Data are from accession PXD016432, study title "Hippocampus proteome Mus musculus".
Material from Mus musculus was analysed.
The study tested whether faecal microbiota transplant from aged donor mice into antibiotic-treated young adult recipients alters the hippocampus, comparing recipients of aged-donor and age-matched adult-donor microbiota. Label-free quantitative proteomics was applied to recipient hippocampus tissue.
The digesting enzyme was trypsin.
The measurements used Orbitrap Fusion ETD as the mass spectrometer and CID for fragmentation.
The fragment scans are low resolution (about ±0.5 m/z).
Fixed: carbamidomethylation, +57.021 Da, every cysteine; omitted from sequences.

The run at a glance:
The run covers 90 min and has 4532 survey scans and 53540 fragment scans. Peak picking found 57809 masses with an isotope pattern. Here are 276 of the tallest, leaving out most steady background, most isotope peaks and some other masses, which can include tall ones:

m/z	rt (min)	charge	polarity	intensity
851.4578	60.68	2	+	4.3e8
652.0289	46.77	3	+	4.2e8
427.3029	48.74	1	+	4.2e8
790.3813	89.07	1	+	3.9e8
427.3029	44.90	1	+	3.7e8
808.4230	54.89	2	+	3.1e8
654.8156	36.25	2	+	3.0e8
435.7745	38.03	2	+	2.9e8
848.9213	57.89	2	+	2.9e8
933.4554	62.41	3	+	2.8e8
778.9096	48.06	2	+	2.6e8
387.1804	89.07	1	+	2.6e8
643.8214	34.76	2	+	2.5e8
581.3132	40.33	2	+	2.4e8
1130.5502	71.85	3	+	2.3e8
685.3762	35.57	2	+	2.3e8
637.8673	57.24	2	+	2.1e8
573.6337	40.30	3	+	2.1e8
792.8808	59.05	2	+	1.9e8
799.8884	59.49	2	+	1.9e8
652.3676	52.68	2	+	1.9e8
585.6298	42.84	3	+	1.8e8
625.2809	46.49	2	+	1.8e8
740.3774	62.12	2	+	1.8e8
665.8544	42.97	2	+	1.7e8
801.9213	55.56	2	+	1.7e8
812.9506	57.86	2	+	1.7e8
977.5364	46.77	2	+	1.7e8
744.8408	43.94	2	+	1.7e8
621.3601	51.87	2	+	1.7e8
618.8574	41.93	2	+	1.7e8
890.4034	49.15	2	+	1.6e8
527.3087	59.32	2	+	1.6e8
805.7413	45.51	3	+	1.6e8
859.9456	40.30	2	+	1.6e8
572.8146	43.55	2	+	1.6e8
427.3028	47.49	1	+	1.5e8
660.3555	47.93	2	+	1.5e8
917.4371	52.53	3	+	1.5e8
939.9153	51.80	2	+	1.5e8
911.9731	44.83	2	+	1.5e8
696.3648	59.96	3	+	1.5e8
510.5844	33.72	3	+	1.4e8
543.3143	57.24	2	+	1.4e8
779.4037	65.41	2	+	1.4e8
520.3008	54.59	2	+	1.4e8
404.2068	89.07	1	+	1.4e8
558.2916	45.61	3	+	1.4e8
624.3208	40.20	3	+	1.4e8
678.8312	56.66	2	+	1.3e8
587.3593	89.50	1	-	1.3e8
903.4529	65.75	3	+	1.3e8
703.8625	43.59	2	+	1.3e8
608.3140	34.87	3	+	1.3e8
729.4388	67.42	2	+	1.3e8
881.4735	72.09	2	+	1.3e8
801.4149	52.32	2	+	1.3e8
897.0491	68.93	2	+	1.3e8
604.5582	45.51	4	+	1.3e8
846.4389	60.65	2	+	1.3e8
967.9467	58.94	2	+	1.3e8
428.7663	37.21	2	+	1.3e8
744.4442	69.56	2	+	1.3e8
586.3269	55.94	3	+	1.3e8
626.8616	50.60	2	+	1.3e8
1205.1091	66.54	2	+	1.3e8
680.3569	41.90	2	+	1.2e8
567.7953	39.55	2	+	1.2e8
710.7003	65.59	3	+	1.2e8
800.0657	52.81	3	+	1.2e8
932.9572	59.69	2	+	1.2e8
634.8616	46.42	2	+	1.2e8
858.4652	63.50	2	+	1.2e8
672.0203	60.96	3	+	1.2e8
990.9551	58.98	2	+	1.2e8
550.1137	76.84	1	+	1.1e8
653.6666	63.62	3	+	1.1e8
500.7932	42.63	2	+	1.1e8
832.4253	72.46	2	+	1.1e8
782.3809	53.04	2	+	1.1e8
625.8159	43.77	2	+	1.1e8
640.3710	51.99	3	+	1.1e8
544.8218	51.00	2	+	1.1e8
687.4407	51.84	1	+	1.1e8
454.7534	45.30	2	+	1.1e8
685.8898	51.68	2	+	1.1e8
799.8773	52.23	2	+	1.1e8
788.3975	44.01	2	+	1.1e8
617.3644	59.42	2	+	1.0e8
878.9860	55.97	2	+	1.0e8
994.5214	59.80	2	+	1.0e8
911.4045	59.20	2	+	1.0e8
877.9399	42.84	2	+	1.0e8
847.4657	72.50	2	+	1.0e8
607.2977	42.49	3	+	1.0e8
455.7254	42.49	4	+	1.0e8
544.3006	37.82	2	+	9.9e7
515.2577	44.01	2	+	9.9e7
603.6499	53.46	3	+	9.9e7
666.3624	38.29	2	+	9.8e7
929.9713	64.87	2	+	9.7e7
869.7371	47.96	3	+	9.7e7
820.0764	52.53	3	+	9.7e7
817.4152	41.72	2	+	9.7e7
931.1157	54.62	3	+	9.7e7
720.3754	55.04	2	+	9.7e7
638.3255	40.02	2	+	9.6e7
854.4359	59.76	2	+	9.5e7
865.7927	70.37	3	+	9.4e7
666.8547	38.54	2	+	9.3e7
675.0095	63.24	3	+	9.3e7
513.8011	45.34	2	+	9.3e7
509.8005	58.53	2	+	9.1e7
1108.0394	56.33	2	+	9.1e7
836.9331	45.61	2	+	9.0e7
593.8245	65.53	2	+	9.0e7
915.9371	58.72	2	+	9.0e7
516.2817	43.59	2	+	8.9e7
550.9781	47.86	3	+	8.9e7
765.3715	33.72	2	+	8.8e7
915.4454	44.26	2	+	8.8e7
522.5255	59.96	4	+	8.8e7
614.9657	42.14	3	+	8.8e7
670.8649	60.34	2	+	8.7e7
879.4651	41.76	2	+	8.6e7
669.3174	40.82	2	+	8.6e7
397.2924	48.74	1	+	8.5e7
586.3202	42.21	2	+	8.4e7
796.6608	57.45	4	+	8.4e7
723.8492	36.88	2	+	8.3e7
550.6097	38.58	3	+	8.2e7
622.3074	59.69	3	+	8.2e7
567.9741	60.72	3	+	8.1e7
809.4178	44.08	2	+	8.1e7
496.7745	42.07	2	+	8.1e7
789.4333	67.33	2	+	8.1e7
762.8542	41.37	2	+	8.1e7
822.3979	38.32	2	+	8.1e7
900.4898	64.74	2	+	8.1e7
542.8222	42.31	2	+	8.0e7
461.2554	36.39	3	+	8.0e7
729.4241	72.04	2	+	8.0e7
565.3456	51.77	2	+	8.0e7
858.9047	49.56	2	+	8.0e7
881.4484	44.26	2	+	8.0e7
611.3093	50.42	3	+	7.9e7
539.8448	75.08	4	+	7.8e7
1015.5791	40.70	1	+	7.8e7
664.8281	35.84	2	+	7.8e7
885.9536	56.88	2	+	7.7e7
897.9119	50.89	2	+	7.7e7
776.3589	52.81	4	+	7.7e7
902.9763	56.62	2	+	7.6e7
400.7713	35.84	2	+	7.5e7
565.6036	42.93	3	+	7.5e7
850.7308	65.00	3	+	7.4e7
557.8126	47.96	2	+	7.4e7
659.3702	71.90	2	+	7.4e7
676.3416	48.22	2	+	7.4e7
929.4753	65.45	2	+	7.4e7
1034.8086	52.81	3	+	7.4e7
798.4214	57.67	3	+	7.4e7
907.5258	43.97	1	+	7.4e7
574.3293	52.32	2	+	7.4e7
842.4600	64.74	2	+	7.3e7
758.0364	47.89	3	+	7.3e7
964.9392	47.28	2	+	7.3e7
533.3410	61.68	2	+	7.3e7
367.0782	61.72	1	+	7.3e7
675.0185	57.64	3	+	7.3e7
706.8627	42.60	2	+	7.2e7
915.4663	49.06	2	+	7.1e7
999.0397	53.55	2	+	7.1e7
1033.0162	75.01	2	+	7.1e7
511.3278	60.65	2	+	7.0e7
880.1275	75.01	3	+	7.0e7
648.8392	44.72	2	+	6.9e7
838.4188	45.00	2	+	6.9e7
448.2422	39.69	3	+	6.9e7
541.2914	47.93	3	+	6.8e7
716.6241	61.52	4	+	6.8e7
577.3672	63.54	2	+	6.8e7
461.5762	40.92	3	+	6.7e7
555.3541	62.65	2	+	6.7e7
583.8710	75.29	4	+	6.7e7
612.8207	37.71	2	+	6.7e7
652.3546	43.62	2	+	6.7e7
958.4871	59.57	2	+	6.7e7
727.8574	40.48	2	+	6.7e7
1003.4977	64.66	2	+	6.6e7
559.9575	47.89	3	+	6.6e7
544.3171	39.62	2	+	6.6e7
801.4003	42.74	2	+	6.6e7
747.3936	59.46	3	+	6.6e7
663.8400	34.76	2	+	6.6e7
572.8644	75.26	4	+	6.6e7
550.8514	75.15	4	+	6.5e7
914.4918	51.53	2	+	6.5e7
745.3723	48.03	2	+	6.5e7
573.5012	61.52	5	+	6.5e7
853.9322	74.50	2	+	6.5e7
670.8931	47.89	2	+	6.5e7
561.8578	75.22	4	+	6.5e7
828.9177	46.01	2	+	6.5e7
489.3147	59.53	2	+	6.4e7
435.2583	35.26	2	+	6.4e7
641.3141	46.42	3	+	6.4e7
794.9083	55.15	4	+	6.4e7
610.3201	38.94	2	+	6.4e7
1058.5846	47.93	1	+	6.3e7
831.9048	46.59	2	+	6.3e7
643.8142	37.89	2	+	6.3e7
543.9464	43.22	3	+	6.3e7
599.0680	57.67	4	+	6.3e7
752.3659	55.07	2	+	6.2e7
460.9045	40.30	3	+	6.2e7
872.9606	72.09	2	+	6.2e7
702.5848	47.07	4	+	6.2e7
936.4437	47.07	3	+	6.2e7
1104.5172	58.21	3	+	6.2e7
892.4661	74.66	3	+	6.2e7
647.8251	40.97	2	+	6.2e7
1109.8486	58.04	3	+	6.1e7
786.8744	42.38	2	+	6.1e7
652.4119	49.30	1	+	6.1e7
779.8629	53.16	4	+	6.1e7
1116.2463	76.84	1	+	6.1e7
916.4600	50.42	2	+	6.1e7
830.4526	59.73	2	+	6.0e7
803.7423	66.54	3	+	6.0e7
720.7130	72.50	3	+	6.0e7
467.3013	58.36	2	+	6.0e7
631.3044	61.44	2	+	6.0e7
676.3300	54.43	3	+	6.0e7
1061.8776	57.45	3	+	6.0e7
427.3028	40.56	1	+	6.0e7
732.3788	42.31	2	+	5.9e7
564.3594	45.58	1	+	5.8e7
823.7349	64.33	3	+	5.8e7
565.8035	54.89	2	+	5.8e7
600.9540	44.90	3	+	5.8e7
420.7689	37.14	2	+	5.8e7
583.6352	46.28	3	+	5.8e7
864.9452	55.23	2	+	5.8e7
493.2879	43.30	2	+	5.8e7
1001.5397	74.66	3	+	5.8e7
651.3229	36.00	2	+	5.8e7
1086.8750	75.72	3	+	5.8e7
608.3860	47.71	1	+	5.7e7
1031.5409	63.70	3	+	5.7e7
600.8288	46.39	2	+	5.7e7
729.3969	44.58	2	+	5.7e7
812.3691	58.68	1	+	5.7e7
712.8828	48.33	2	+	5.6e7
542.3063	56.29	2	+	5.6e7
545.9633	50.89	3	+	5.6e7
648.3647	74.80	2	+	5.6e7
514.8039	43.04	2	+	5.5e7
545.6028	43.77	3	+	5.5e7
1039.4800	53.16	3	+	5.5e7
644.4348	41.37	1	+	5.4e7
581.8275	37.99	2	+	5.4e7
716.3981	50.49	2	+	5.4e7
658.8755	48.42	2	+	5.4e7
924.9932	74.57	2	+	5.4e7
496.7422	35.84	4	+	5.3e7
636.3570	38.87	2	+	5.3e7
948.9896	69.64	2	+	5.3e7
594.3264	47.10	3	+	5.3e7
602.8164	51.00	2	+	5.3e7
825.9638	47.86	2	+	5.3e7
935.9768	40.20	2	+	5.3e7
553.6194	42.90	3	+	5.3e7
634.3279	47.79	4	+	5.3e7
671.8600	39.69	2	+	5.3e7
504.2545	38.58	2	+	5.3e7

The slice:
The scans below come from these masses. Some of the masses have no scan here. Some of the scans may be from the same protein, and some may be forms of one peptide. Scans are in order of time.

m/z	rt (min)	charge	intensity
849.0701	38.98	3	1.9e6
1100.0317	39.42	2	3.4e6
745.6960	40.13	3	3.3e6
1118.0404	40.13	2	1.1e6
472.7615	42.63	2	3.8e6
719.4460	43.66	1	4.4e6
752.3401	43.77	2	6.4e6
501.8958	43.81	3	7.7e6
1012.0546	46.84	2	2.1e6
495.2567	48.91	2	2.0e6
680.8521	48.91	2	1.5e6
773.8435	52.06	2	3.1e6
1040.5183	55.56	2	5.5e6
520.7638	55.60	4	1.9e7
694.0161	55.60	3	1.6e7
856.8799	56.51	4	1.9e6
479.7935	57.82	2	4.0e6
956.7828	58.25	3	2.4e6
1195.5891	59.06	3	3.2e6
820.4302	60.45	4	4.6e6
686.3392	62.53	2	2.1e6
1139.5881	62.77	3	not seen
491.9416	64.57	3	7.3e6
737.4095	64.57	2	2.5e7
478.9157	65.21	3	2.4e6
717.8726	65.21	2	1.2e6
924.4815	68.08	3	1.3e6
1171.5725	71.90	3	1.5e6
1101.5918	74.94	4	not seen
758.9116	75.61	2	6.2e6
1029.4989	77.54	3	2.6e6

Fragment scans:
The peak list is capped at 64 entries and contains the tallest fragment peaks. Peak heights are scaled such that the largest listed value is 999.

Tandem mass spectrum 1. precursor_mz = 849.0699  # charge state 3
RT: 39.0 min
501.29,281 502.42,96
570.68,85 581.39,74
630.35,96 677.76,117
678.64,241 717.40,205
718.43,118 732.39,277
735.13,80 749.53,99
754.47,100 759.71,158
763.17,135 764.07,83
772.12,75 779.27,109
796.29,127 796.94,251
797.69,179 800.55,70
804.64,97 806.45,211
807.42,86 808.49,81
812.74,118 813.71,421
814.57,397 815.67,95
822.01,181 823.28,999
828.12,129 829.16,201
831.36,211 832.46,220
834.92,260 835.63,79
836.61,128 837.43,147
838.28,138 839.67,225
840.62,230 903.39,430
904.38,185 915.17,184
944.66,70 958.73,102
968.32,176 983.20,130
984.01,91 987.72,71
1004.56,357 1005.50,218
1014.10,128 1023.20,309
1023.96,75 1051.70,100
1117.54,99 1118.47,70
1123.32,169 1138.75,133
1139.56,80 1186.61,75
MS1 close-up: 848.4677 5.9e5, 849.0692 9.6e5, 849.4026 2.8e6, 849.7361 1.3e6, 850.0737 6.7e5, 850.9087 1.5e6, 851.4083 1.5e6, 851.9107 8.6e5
Annotation:
ion	m/z
y4	501.29
y5 +E	630.35
y6 +S	717.40
y8 +GE	903.39
y9 +T	1004.56
y10 +L	1117.54
y18^2	983.20
y19^2 +H	1051.70
y21^2 +SS	1138.75
b5	581.39
b15^2	822.01
b17^2 +GE	915.17
b18^2 +S	958.73
b19^2 +E	1023.20
y4 13C	502.42
y6 13C	718.43
y8 13C	904.38
y9 13C	1005.50
y10 13C	1118.47
Interpretation: (+43.01)-IISSHGCKVDNSSLTGESEPQTR
Confidence in the match: speculative
Close rivals: none found
From: Sodium/potassium-transporting ATPase subunit alpha-2 (Atp1a2, Q6PIE5), if the peptide is right

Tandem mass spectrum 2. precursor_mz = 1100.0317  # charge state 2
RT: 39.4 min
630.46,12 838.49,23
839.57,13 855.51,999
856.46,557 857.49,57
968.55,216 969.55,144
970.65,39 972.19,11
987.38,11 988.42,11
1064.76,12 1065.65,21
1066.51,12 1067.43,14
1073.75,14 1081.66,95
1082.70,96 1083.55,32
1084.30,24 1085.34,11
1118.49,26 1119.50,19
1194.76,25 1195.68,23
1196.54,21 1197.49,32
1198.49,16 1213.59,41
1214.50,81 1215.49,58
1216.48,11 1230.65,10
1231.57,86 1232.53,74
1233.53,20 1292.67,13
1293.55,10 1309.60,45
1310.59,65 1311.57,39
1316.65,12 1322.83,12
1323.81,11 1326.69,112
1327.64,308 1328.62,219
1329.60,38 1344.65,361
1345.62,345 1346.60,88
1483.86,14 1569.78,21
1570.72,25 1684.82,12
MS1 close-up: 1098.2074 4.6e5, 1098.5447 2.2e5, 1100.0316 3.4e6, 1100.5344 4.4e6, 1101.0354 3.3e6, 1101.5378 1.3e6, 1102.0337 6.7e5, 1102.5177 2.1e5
Annotation:
ion	m/z
y7	855.51
y8 +I	968.55
y9 +I	1081.66
y10 +I	1194.76
b10	1118.49
b11 +I	1231.57
b12 +I	1344.65
y7-NH3	838.49
b9-H2O	987.38
b11-H2O	1213.59
b11-NH3	1214.50
b12-H2O	1326.69
b12-NH3	1327.64
y7-NH3 13C	839.57
y7 13C	856.46
y8 13C	969.55
b10 13C	1119.50
y10 13C	1195.68
b11-NH3 13C	1215.49
b11 13C	1232.53
b12-NH3 13C	1328.62
b12 13C	1345.62
Interpretation: NTNDANSCQIIIPQNQVNR
Confidence in the match: good
Close rivals: none found
From: Rab GDP dissociation inhibitor alpha (Gdi1, P50396) (or a close relative)

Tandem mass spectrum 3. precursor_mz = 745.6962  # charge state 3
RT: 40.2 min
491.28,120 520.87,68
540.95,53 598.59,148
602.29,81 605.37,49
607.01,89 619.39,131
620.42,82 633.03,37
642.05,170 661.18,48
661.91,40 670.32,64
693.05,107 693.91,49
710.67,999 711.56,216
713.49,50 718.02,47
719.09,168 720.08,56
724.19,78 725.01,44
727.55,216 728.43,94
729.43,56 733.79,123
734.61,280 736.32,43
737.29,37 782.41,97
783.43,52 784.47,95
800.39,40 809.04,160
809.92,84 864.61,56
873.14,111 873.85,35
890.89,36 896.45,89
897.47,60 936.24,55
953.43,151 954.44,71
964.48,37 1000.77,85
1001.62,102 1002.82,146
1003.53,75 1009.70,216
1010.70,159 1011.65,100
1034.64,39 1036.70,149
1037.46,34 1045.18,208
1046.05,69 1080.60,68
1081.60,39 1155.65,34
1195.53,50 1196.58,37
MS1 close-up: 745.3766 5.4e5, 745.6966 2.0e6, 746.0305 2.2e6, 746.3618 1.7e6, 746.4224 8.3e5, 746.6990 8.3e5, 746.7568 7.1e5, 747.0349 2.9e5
Annotation:
ion	m/z
y4	491.28
y5 +Q	619.39
y6 +Y	782.41
y7 +N	896.45
y8 +G	953.43
y10 +DS	1155.65
b10	1080.60
b10^2	540.95
b11 +D	1195.53
b11^2	598.59
b12^2 +S	642.05
b14^2 +GN	727.55
b15^2 +Y	809.04
b16^2 +Q	873.14
b19^2 +CIA	1045.18
y5-NH3	602.29
b18^2 or b9	1009.70
y6 13C	783.43
y7 13C	897.47
y8 13C	954.44
b10 13C	1081.60
b11 13C	1196.58
Interpretation: TLQITHVSEADSGNYQCIAK
Confidence in the match: firm
Close rivals: none found
From: Neuronal cell adhesion molecule (Nrcam, Q810U4)

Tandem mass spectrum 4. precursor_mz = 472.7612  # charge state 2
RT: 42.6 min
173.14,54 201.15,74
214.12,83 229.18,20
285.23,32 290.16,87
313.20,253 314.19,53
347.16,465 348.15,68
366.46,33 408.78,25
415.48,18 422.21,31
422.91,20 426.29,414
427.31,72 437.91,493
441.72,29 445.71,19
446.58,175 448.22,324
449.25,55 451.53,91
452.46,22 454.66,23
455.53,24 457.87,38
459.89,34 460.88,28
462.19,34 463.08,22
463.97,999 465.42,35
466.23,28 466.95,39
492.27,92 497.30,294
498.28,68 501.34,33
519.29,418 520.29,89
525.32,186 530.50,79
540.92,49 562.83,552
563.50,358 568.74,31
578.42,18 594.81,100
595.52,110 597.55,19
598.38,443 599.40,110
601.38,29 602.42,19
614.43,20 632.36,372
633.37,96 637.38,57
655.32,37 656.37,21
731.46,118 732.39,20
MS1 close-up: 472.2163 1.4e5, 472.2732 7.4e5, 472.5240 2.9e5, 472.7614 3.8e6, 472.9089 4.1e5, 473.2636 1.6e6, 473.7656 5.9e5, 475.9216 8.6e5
Annotation:
ion	m/z
y2 +DR	290.16
y3 +G	347.16
y4 +T	448.22
y5 +A	519.29
y6 +I	632.36
y7 +V	731.46
b2 +(+43.01)-GI	214.12
b3 +V	313.20
b4 +I	426.29
b5 +A	497.30
b6 +T	598.38
b7 +G	655.32
y5-H2O	501.34
b7-H2O	637.38
a3	285.23
precursor-H2O^2	463.97
b4 13C	427.31
y4 13C	449.25
b5 13C	498.28
y5 13C	520.29
b6 13C	599.40
y6 13C	633.37
b7 13C	656.37
y7 13C	732.39
Interpretation: (+43.01)-GIVIATGDR
Confidence in the match: good
Close rivals: none found
From: Sodium/potassium-transporting ATPase subunit alpha-2 (Atp1a2, Q6PIE5)

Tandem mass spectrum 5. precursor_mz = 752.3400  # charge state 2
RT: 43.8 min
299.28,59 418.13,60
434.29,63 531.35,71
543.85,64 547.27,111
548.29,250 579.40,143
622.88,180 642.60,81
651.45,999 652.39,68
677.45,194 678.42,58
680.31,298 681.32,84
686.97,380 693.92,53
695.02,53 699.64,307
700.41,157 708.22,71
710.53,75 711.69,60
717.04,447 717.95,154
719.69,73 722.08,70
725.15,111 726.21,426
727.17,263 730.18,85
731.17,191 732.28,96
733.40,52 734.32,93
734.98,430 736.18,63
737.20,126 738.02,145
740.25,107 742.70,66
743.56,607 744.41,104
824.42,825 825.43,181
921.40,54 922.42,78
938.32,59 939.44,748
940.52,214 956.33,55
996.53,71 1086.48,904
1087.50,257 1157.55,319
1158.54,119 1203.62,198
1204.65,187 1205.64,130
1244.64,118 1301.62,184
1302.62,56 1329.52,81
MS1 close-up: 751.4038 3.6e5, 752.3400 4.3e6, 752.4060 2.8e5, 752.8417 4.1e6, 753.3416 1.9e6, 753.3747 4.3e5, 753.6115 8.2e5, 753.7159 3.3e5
Annotation:
ion	m/z
y3 +MKR	434.29
y4 +N	548.29
y5 +E	677.45
y6 +F	824.42
y7 +D	939.44
y8 +F	1086.48
y8^2	543.85
y9 +A	1157.55
y9^2	579.40
y10 +S	1244.64
y10^2	622.88
y11 +G	1301.62
y11^2	651.45
y12^2 +A	686.97
b5	418.13
b7 +FD	680.31
b9 +FE	956.33
b12 +NMK	1329.52
y4-NH3	531.35
y7-H2O	921.40
y7-NH3	922.42
b6-H2O	547.27
b9-H2O	938.32
precursor-H2O^2	743.56
y5 13C	678.42
b7 13C	681.32
y6 13C	825.43
y7 13C	940.52
y8 13C	1087.50
y9 13C	1158.54
y11 13C	1302.62
Interpretation: MAGSAFDFENMKR
Confidence in the match: firm
Close rivals: none found
From: Rab GDP dissociation inhibitor alpha (Gdi1, P50396)

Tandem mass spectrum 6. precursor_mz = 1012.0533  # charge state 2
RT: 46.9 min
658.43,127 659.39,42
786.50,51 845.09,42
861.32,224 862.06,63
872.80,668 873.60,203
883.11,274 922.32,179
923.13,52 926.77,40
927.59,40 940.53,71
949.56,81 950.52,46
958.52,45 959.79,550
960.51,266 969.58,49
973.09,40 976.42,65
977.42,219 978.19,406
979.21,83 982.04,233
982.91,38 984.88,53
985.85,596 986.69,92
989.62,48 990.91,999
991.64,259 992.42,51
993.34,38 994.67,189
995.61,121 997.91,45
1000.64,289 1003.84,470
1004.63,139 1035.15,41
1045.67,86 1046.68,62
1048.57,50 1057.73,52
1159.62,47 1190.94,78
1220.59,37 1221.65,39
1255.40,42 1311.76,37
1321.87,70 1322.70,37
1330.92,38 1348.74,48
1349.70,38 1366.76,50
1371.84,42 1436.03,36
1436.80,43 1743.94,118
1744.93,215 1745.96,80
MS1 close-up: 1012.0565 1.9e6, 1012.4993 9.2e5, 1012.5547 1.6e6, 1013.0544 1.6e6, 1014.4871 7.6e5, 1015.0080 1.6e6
Annotation:
ion	m/z
y6	658.43
y7 +K	786.50
y8 +Y	949.56
y9 +V	1048.57
y17	1743.94
y17^2	872.80
y18^2 +V	922.32
y12-NH3	1371.84
b10-NH3	958.52
b12-NH3	1220.59
b13-NH3	1348.74
y6 13C	659.39
y8 13C	950.52
b13-NH3 13C	1349.70
Interpretation: (+43.01)-HVPGGGSVQIVYKPVDLSK
Confidence in the match: tentative
Close rivals: none found
From: Microtubule-associated protein tau (Mapt, P10637), if the peptide is right

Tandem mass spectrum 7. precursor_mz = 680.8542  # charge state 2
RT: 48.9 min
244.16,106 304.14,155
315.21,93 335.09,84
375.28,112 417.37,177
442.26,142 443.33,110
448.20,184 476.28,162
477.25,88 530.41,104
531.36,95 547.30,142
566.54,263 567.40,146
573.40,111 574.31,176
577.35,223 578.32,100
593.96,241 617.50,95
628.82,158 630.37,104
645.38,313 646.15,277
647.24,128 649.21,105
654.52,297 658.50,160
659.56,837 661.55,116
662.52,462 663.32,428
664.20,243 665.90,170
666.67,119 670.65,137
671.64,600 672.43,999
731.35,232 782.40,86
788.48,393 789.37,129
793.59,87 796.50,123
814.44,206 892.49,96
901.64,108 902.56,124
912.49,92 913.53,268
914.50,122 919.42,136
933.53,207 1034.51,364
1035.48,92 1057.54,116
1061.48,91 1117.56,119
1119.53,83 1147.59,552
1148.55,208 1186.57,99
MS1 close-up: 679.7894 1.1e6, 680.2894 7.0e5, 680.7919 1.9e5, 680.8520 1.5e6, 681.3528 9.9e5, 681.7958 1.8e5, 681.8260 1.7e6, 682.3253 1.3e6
Annotation:
ion	m/z
y2 +PK	244.16
y3 +A	315.21
y7	814.44
y8 +V	913.53
y10 +CL	1186.57
y10^2	593.96
b2 +(+43.01)-MC	335.09
b3 +L	448.20
b4 +V	547.30
b9	1117.56
y7-H2O	796.50
precursor-H2O^2	671.64
y8 13C	914.50
Interpretation: (+43.01)-MCLVEIEKAPK
Confidence in the match: tentative
Close rivals: none found
From: NADH-ubiquinone oxidoreductase 75 kDa subunit, mitochondrial (Ndufs1, Q91VD9), if the peptide is right

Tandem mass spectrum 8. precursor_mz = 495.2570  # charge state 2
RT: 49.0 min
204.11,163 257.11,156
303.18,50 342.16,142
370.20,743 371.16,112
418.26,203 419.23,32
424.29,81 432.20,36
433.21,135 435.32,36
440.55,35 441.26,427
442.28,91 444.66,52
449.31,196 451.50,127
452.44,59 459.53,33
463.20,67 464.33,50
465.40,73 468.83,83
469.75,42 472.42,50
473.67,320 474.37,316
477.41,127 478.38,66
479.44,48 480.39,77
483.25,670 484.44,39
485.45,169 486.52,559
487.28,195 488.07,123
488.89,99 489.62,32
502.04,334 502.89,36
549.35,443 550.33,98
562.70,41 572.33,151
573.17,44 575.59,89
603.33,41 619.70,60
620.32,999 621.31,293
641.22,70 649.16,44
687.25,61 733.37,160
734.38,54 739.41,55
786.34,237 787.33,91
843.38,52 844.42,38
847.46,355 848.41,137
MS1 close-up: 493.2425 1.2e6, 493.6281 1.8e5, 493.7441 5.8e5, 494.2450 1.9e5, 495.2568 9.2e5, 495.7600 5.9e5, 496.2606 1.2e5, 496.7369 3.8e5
Annotation:
ion	m/z
y2 +GK	204.11
y3 +V	303.18
y4 +D	418.26
y5 +M	549.35
y6 +A	620.32
y7 +L	733.37
y8 +N	847.46
b2 +(+43.01)-VN	257.11
b3 +L	370.20
b4 +A	441.26
b5 +M	572.33
b6 +D	687.25
b7 +V	786.34
b8 +G	843.38
y6-NH3	603.33
a3	342.16
y8^2 or b4-NH3	424.29
precursor-H2O^2	486.52
b3 13C	371.16
y4 13C	419.23
b4 13C	442.28
y5 13C	550.33
b5 13C	573.17
y6 13C	621.31
y7 13C	734.38
b7 13C	787.33
y8 13C	848.41
Interpretation: (+43.01)-VNLAMDVGK
Confidence in the match: good
Close rivals: none found
From: Pyruvate kinase PKM (Pkm, P52480)

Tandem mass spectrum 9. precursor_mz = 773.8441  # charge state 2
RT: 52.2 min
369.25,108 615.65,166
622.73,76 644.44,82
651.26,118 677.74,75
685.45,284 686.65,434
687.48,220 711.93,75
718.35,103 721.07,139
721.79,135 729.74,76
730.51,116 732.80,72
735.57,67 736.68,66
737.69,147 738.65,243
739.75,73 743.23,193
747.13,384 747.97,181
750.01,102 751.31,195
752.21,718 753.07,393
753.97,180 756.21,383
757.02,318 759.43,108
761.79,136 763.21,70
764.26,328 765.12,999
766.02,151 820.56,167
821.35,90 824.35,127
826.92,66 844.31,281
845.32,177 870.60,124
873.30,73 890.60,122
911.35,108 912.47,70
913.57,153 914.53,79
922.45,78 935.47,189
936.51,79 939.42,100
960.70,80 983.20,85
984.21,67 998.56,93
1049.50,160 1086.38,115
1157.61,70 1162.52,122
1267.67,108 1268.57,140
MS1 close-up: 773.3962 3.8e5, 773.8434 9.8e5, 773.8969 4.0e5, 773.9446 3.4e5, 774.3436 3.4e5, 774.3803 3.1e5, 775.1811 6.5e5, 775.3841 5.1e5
Relative to scan 5, the neutral mass is about 43.01 Da heavier. Shared peaks include scan 5's y6, y7, y8, y9 and y11^2.
Annotation:
ion	m/z
y6	824.35
y7 +D	939.42
y8 +F	1086.38
y9 +A	1157.61
y11^2 +GS	651.26
y7-NH3	922.45
y12^2 or b12^2	686.65
precursor-H2O^2	765.12
Interpretation: (+43.01)-MAGSAFDFENMKR
Confidence in the match: fair
Close rivals: none found
From: Rab GDP dissociation inhibitor alpha (Gdi1, P50396), if the peptide is right

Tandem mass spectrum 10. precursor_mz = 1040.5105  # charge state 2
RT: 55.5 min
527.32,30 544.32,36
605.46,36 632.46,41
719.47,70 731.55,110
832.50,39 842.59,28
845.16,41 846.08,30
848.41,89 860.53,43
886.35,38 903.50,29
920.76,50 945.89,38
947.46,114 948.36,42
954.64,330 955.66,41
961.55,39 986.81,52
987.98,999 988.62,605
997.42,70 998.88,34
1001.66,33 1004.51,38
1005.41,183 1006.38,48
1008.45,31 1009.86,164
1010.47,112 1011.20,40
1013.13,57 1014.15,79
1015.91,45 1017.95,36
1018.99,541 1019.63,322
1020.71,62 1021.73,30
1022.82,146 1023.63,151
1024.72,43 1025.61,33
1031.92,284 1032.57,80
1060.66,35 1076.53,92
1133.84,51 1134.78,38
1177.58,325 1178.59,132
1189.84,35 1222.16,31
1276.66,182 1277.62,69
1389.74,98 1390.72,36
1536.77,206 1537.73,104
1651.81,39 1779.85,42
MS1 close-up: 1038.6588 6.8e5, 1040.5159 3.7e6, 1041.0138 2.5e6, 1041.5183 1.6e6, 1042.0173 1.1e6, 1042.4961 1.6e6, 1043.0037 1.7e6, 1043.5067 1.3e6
Annotation:
ion	m/z
y7	605.46
y8 +N	719.47
y9 +E	848.41
y10 +V	947.46
y11 +E	1076.53
y12 +T	1177.58
y13 +V	1276.66
y14 +L	1389.74
y15 +F	1536.77
y16 +D	1651.81
y18 +GA	1779.85
y19^2 +K	954.64
b5	544.32
b8 +FLV	903.50
b9 +T	1004.51
b5-NH3	527.32
b8-NH3	886.35
y10 13C	948.36
y12 13C	1178.59
y13 13C	1277.62
y14 13C	1390.72
y15 13C	1537.73
Interpretation: (+43.01)-EKGADFLVTEVENGGSLGSK
Confidence in the match: good
Close rivals: none found
From: Pyruvate kinase PKM (Pkm, P52480)

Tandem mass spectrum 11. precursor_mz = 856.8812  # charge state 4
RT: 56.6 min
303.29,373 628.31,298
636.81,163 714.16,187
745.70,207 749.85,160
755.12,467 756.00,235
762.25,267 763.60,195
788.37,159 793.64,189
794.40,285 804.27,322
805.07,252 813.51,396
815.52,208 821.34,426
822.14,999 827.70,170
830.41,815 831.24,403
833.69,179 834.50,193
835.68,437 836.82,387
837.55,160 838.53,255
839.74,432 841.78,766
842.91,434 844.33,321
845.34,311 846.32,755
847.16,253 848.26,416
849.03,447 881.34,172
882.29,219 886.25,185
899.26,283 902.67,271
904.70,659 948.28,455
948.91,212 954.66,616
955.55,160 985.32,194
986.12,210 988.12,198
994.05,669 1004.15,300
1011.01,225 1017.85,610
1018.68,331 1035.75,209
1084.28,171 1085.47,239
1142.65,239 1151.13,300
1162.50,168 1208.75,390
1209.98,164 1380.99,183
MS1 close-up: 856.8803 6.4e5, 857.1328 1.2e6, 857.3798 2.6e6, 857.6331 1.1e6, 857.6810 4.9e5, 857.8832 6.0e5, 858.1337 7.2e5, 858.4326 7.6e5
Annotation:
ion	m/z
y2 +KR	303.29
y7	794.40
y8 +S	881.34
y15^2	821.34
y16^2 +E	886.25
y17^2 +H	954.66
y17^3	636.81
y18^2 +I	1011.01
y20^3 +NQ	755.12
y21^3 +D	793.64
y23^3 +WF	904.70
y24^3 +M	948.28
y25^3 +H	994.05
y26^3 +A	1017.85
b6	714.16
b9 +WFD	1162.50
b16^2	985.32
b19^2 +TTE	1151.13
b20^2 +D	1208.75
b21^3 +Q	849.03
b7-H2O	882.29
y28^3 or b28^3	1084.28
Interpretation: (+43.01)-MTVAHMWFDNQIHEADTTEDQSGATFDKR
Confidence in the match: tentative
Close rivals: none found
From: Sodium/potassium-transporting ATPase subunit alpha-2 (Atp1a2, Q6PIE5), if the peptide is right

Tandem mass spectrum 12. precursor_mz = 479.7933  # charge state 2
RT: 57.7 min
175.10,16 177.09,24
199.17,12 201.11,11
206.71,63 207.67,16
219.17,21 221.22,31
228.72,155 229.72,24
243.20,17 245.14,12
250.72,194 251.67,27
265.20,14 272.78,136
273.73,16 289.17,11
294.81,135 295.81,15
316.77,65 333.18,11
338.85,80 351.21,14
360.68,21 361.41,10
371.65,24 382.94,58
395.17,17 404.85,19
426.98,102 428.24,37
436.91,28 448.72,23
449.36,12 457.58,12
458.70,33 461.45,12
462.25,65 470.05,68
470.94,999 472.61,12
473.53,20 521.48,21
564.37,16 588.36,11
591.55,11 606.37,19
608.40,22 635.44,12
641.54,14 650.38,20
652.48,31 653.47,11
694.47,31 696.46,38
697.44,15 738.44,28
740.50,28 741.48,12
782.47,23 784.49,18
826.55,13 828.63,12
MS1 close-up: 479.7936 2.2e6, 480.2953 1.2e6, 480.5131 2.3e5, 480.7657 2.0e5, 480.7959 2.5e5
Annotation:
ion	m/z
y5^2	294.81
b6-H2O	652.48
precursor-H2O^2	470.94
Interpretation: TIRSVLNR
Confidence in the match: tentative
Close rivals: none found

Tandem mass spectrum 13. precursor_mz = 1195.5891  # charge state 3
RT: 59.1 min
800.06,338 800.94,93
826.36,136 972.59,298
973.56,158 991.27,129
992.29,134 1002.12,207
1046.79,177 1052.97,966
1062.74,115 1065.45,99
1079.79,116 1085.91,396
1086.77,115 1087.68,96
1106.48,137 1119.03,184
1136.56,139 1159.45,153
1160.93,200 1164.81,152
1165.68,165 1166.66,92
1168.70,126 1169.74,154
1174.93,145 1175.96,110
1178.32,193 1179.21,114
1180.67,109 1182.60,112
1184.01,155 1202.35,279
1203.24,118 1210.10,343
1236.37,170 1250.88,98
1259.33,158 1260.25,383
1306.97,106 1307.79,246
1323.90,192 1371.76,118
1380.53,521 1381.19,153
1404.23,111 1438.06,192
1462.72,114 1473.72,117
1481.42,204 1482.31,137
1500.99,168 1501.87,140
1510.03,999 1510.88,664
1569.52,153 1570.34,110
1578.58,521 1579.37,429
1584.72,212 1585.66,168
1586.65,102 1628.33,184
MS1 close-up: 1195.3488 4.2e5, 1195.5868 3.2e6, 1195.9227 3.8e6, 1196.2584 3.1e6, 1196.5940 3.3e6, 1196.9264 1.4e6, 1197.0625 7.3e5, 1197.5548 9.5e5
Annotation:
ion	m/z
y8	972.59
y13^2	800.06
y19^2	1136.56
y20^2 +M	1202.35
y22^2 +KD	1323.90
y23^2 +L	1380.53
y24^2 +D	1438.06
y25^2 +S	1481.42
y26^2 +G	1510.03
y27^2 +H	1578.58
y27^3	1052.97
b8	826.36
b11 +LKD	1182.60
y18^2 or y28^3	1085.91
y8 13C	973.56
Interpretation: ACVVHGSDLKDMTSEQLDEILRDHTEIVFAR
Confidence in the match: good
Close rivals: none found
From: Sodium/potassium-transporting ATPase subunit alpha-2 (Atp1a2, Q6PIE5)

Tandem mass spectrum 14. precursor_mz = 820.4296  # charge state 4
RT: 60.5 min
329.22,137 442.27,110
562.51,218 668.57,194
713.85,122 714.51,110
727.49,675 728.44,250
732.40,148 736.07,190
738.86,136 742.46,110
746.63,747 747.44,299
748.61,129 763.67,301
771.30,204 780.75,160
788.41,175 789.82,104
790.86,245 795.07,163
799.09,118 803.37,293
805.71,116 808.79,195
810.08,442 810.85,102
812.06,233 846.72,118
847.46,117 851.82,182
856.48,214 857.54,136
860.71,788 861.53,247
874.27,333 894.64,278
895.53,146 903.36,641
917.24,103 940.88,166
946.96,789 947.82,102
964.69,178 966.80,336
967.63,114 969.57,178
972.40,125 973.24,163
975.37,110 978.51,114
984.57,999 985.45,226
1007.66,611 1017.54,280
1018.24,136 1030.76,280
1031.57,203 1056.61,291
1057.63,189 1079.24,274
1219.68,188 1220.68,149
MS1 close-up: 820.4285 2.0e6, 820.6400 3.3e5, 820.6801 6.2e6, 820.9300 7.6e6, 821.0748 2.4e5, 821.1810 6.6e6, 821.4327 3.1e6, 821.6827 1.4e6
Annotation:
ion	m/z
y7	727.49
y8 +E	856.48
y9 +L	969.57
y10 +S	1056.61
y11 +Y	1219.68
y16^2	894.64
y18^2 +GV	972.40
y24^3	874.27
y26^3 +MS	946.96
y27^3 +L	984.57
b3 +(+43.01)-SVV	329.22
b4 +L	442.27
b10^2	562.51
b12^2 +PD	668.57
b14^2 +GV	746.63
b15^2 +P	795.07
b16^2 +M	860.71
b18^2 +PD	966.80
b19^2 +K	1030.76
b28^3	1007.66
y7 13C	728.44
y8 13C	857.54
y10 13C	1057.63
Interpretation: (+43.01)-SVVLMSHLGRPDGVPMPDKYSLEPVAAELK
Confidence in the match: fair
Close rivals: none found
From: Phosphoglycerate kinase 1 (Pgk1, P09411), if the peptide is right

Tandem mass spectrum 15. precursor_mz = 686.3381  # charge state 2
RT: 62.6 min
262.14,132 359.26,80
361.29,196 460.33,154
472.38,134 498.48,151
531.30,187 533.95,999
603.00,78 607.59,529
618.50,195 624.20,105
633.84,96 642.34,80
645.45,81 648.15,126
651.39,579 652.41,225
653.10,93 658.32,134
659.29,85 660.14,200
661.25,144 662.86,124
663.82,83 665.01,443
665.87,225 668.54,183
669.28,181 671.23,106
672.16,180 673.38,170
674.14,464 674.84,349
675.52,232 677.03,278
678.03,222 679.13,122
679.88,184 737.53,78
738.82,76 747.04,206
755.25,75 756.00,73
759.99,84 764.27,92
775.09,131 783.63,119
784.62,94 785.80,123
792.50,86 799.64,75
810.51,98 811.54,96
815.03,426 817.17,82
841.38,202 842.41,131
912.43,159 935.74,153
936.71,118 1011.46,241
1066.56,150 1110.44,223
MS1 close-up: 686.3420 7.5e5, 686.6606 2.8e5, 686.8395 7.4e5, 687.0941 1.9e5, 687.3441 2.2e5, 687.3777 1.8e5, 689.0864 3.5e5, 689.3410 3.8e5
Annotation:
ion	m/z
y2 +SR	262.14
y3 +V	361.29
y4 +V	460.33
y9	1066.56
y9^2	533.95
y10^2 +F	607.59
b7	912.43
b8 +V	1011.46
b9 +V	1110.44
y5 or b4	531.30
b6 or y7	841.38
Interpretation: (+43.01)-DFPQYFAVVSR
Confidence in the match: fair
Close rivals: none found
From: Ankyrin-2 (Ank2, Q8C8R3) (or a close relative), if the peptide is right

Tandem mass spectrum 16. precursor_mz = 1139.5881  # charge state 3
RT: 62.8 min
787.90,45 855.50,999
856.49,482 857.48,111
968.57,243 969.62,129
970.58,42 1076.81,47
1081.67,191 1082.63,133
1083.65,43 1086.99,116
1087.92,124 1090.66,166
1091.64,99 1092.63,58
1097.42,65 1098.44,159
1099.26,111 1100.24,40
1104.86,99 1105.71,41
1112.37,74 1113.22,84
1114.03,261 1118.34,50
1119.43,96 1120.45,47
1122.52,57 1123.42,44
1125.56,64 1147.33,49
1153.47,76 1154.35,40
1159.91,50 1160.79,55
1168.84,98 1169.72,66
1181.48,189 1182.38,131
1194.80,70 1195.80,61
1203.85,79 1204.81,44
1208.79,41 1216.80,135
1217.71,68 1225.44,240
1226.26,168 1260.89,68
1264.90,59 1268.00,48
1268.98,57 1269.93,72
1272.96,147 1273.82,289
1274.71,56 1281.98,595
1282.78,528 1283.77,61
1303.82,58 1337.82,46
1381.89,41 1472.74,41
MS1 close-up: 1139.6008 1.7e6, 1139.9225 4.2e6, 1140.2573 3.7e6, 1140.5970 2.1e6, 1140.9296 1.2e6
Annotation:
ion	m/z
y7	855.50
y8 +I	968.57
y9 +I	1081.67
y10 +I	1194.80
y23^2	1337.82
y28^3	1087.92
b9	1090.66
b20^2	1168.84
b21^2 +I	1225.44
b22^2 +I	1281.98
b22-H2O^2	1272.96
y7 13C	856.49
y8 13C	969.62
y9 13C	1082.63
b9 13C	1091.64
y10 13C	1195.80
Interpretation: (+43.01)-IICILSHPIKNTNDANSCQIIIPQNQVNR
Confidence in the match: speculative
Close rivals: none found
From: Rab GDP dissociation inhibitor alpha (Gdi1, P50396), if the peptide is right

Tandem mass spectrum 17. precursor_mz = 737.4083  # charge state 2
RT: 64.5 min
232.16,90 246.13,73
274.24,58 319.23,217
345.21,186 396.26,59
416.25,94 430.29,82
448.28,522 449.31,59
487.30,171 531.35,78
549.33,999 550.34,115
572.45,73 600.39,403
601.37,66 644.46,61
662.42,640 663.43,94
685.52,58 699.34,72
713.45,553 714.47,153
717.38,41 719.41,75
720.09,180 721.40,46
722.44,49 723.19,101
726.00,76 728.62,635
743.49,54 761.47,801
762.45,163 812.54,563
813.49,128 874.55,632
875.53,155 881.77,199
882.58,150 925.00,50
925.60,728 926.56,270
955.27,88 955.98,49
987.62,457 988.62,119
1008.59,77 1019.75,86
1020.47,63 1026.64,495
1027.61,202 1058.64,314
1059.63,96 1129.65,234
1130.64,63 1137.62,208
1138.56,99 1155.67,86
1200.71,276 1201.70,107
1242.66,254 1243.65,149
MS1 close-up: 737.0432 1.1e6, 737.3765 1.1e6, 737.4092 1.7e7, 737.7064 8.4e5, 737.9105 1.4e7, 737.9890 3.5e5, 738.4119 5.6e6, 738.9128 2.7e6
Annotation:
ion	m/z
y2 +GR	232.16
y3 +S	319.23
y4 +E	448.28
y5 +T	549.33
y6 +L	662.42
y7 +V	761.47
y8 +I	874.55
y9 +L	987.62
y10 +A	1058.64
y11 +A	1129.65
y12 +A	1200.71
b2 +CL	274.24
b3 +A	345.21
b4 +A	416.25
b5 +A	487.30
b6 +L	600.39
b7 +I	713.45
b8 +V	812.54
b9 +L	925.60
b10 +T	1026.64
b11 +E	1155.67
b12 +S	1242.66
y4-H2O	430.29
y5-H2O	531.35
y6-H2O	644.46
y7-H2O	743.49
b10-H2O	1008.59
b11-H2O	1137.62
a2	246.13
a6	572.45
a7	685.52
precursor-H2O^2	728.62
y4 13C	449.31
y5 13C	550.34
b6 13C	601.37
y6 13C	663.43
b7 13C	714.47
y7 13C	762.45
b8 13C	813.49
y8 13C	875.53
b9 13C	926.56
y9 13C	988.62
b10 13C	1027.61
y10 13C	1059.63
y11 13C	1130.64
b11-H2O 13C	1138.56
y12 13C	1201.70
b12 13C	1243.65
Interpretation: CLAAALIVLTESGR
Confidence in the match: firm
Close rivals: none found
From: a variant or close relative of Pyruvate kinase PKM (Pkm, P52480)

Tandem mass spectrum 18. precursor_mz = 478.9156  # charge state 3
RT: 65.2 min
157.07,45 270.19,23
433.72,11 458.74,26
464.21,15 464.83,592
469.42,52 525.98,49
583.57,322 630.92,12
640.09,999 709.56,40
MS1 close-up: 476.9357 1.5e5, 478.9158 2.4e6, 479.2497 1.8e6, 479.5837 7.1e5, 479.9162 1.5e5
Annotation:
ion	m/z
y7^2	469.42
y8^2 +I	525.98
y9^2 +D	583.57
y10^2 +L	640.09
b1 +(+43.01)-I	157.07
b2 +L	270.19
Interpretation: (+43.01)-ILDIACWVHHK
Confidence in the match: good
Close rivals: none found
From: Cathepsin D (Ctsd, P18242)

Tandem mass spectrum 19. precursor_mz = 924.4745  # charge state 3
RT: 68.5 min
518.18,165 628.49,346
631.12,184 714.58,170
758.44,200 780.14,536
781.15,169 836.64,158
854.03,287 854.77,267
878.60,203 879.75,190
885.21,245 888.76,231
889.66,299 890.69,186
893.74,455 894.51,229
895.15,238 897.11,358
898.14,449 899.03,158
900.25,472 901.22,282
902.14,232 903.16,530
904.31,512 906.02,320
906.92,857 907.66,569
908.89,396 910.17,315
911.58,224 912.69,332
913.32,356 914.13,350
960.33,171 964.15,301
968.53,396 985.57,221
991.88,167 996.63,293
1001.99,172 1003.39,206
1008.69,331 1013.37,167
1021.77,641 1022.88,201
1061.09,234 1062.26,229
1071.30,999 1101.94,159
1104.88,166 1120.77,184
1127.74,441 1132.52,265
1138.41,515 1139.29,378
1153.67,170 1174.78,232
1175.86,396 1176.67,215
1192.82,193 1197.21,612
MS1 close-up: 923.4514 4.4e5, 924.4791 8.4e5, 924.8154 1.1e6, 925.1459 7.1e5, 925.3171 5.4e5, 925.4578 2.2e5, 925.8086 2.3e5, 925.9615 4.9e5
Annotation:
ion	m/z
y17^2	913.32
y18^2 +T	964.15
y19^2 +D	1021.77
y20^2 +V	1071.30
y20^3	714.58
y21^2 +I	1127.74
b5	518.18
b6 +I	631.12
b10	1003.39
b23^2	1192.82
y8-NH3 or b10-H2O	985.57
Interpretation: (+43.01)-GGCEAIVDTGTSLLVGPVEEVKELQK
Confidence in the match: speculative
Close rivals: none found
From: Cathepsin D (Ctsd, P18242), if the peptide is right

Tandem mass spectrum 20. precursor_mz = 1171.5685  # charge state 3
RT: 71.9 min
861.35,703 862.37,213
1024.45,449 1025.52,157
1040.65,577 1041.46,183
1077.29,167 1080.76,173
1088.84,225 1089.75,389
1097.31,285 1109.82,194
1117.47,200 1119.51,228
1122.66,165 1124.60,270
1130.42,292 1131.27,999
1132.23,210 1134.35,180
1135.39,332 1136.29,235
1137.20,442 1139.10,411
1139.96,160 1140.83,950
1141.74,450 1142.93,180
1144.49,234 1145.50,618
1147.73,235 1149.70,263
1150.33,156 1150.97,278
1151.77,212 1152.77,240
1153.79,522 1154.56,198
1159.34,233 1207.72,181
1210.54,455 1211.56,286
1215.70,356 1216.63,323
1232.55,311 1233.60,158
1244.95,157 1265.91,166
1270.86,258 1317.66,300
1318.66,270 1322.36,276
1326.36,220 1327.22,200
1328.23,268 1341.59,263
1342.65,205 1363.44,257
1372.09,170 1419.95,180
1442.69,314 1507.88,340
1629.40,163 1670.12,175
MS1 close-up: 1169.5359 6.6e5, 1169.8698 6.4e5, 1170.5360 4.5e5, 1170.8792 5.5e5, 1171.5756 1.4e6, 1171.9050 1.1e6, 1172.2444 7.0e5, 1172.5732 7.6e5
Annotation:
ion	m/z
y8	861.35
y10 +W(+15.99)F	1210.54
y11 +M	1341.59
y12 +T	1442.69
y18^2	1040.65
y19^2 +I	1097.31
y20^2 +S	1140.83
y22^2 +FI	1270.86
y23^2 +N(+0.98)	1328.23
y26^2 +CQA	1507.88
y28^2 +NE	1629.40
b25^2	1419.95
b30^2	1670.12
y8 13C	862.37
y10 13C	1211.56
y11 13C	1342.65
Interpretation: AIANECQAN(+0.98)FISIKGPELLTMW(+15.99)FGESEANVR
Confidence in the match: speculative
Close rivals: AIANECQAN(+0.98)FISIKGPELLTM(+15.99)WFGESEANVR (speculative); AIANECQ(+0.98)ANFISIKGPELLTM(+15.99)WFGESEANVR (speculative)
The peaks do not settle the modification site.
From: Transitional endoplasmic reticulum ATPase (Vcp, Q01853), if the peptide is right

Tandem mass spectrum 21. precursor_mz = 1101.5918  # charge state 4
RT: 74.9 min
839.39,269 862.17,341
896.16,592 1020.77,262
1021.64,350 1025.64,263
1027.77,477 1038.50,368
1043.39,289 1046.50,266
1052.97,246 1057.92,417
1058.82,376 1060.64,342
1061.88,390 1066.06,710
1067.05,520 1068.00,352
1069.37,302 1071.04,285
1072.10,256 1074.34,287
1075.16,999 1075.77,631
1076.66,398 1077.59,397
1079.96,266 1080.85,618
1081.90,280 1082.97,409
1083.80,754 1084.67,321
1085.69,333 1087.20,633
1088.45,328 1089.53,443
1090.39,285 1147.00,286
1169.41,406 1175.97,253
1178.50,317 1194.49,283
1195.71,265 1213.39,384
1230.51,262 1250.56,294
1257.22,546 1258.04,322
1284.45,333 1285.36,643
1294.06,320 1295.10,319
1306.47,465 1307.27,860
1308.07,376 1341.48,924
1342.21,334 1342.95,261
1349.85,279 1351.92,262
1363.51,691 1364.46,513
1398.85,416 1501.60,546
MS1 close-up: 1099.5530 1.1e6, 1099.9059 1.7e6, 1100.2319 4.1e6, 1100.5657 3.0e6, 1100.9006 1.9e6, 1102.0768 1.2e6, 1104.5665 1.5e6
Annotation:
ion	m/z
y9	1230.51
y20^2	1178.50
y23^2 +LPC	1363.51
b23^2	1284.45
a12	1349.85
y21^3 or b15^2	839.39
Interpretation: ERLEPIVLQNGQSLVLPCRPPIGLPPAIIFWMDNSFQR picked at isotope +2
Confidence in the match: tentative
Close rivals: ERLEPIVLQN(+0.98)GQSLVLPCRPPIGLPPAIIFWMDNSFQR picked at isotope +1 (speculative)
Deamidation and a 13C precursor both add about 1 Da.
From: Neuronal cell adhesion molecule (Nrcam, Q810U4), if the peptide is right

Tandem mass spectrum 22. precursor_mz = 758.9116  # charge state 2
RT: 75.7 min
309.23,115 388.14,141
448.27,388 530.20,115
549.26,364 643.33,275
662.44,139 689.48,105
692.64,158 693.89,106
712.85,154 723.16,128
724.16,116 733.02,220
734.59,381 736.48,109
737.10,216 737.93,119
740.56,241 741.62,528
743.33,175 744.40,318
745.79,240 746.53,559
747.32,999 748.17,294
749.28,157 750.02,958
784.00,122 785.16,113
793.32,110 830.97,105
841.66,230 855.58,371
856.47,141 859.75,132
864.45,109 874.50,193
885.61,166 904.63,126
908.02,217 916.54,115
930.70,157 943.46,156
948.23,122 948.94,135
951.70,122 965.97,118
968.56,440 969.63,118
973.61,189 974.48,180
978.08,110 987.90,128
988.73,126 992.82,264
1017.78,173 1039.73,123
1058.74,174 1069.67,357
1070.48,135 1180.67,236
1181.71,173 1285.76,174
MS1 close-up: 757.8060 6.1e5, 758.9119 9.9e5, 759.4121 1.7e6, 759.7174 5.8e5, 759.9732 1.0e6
Against scan 17, the neutral mass is about 43.01 Da heavier. The peaks in common include that scan's y4, y5, y6, y8 and y10. Moved by the same mass: scan 17's b3 to 388.14, b5 to 530.20, b6 to 643.33, b8 to 855.58, b9 to 968.56.
Annotation:
ion	m/z
y4	448.27
y5 +T	549.26
y6 +L	662.44
y8 +IV	874.50
y10 +AL	1058.74
b3 +(+43.01)-CLA	388.14
b5 +AA	530.20
b6 +L	643.33
b8 +IV	855.58
b9 +L	968.56
b10 +T	1069.67
b12 +ES	1285.76
y7-NH3	744.40
b11-H2O	1180.67
precursor-H2O^2	750.02
b9 13C	969.63
b10 13C	1070.48
b11-H2O 13C	1181.71
Interpretation: (+43.01)-CLAAALIVLTESGR
Confidence in the match: good
Close rivals: none found
From: a variant or close relative of Pyruvate kinase PKM (Pkm, P52480)

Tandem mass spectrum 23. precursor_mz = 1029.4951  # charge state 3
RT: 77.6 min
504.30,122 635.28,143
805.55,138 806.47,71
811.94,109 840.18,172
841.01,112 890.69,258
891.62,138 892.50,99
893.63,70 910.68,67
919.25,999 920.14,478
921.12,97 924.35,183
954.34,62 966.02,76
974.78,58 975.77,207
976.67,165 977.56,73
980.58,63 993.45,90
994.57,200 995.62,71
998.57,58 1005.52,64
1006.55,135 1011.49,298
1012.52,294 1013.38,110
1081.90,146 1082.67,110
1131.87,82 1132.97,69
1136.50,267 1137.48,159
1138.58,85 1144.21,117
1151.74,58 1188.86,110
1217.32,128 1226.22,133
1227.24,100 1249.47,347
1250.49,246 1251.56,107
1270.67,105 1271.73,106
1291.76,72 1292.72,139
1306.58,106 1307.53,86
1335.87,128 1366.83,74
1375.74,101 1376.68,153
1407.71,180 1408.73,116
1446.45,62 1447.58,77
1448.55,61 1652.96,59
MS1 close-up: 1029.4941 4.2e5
Annotation:
ion	m/z
y5	504.30
y6 +M	635.28
y8 +GI	805.55
y9 +S	892.50
y10 +L	1005.52
y13 +ECI	1407.71
y16^2 +GLT	840.18
y17^2 +T	890.69
y18^2 +G	919.25
y19^2 +L	975.77
y21^2 +IV	1081.90
y23^2 +DV	1188.86
b24^2	1335.87
y8 13C	806.47
y9 13C	893.63
y13 13C	1408.73
Interpretation: (+43.01)-MDEEYDVIVLGTGLTECILSGIMSVNGK
Confidence in the match: speculative
Close rivals: none found
From: Rab GDP dissociation inhibitor alpha (Gdi1, P50396), if the peptide is right

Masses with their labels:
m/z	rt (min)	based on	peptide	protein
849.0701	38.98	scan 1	(+43.01)-IISSHGCKVDNSSLTGESEPQTR (only a guess)	Atp1a2, if the peptide is right
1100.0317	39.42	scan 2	NTNDANSCQIIIPQNQVNR	Gdi1 (or a close relative)
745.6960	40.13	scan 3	TLQITHVSEADSGNYQCIAK	Nrcam
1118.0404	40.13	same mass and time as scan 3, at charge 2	TLQITHVSEADSGNYQCIAK	Nrcam
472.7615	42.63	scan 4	(+43.01)-GIVIATGDR	Atp1a2
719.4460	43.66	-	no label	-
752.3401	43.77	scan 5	MAGSAFDFENMKR	Gdi1
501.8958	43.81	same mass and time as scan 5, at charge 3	MAGSAFDFENMKR	Gdi1
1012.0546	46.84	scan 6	(+43.01)-HVPGGGSVQIVYKPVDLSK (only a guess)	Mapt, if the peptide is right
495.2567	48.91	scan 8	(+43.01)-VNLAMDVGK	Pkm
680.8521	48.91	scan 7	(+43.01)-MCLVEIEKAPK (only a guess)	Ndufs1, if the peptide is right
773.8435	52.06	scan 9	(+43.01)-MAGSAFDFENMKR (uncertain)	Gdi1, if the peptide is right
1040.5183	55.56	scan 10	(+43.01)-EKGADFLVTEVENGGSLGSK	Pkm
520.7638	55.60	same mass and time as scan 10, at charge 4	(+43.01)-EKGADFLVTEVENGGSLGSK	Pkm
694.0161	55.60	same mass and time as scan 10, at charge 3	(+43.01)-EKGADFLVTEVENGGSLGSK	Pkm
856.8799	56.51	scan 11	(+43.01)-MTVAHMWFDNQIHEADTTEDQSGATFDKR (uncertain)	Atp1a2, if the peptide is right
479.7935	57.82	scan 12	TIRSVLNR (uncertain)	-
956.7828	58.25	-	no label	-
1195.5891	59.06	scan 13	ACVVHGSDLKDMTSEQLDEILRDHTEIVFAR	Atp1a2
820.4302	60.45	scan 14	(+43.01)-SVVLMSHLGRPDGVPMPDKYSLEPVAAELK (uncertain)	Pgk1, if the peptide is right
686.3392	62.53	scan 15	(+43.01)-DFPQYFAVVSR (uncertain)	Ank2 (or a close relative), if the peptide is right
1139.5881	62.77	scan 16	(+43.01)-IICILSHPIKNTNDANSCQIIIPQNQVNR (only a guess)	Gdi1, if the peptide is right
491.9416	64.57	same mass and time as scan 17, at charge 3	CLAAALIVLTESGR	a variant or close relative of Pkm
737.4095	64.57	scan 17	CLAAALIVLTESGR	a variant or close relative of Pkm
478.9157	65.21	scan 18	(+43.01)-ILDIACWVHHK	Ctsd
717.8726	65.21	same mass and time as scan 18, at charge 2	(+43.01)-ILDIACWVHHK	Ctsd
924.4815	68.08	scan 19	(+43.01)-GGCEAIVDTGTSLLVGPVEEVKELQK (only a guess)	Ctsd, if the peptide is right
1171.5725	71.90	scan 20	AIANECQAN(+0.98)FISIKGPELLTMW(+15.99)FGESEANVR (only a guess)	Vcp, if the peptide is right
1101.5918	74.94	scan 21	ERLEPIVLQNGQSLVLPCRPPIGLPPAIIFWMDNSFQR picked at isotope +2 (only a guess)	Nrcam, if the peptide is right
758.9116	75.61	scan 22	(+43.01)-CLAAALIVLTESGR	a variant or close relative of Pkm
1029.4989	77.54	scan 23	(+43.01)-MDEEYDVIVLGTGLTECILSGIMSVNGK (only a guess)	Gdi1, if the peptide is right

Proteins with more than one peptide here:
- Scans 2 and 5: 2 peptides of Rab GDP dissociation inhibitor alpha (Gdi1, P50396). These scans cover residues 310-328 and 424-436 of its 447 residues. 1 of the peptides could also come from a close relative. Scans 9, 16 and 23 may belong here too.
- Scans 4 and 13: 2 peptides of Sodium/potassium-transporting ATPase subunit alpha-2 (Atp1a2, Q6PIE5). These scans cover residues 254-262 and 659-689 of its 1020 residues. Scans 1 and 11 may belong here too.
- Scans 8, 10, 17 and 22: 3 peptides of Pyruvate kinase PKM (Pkm, P52480) or of its close relatives.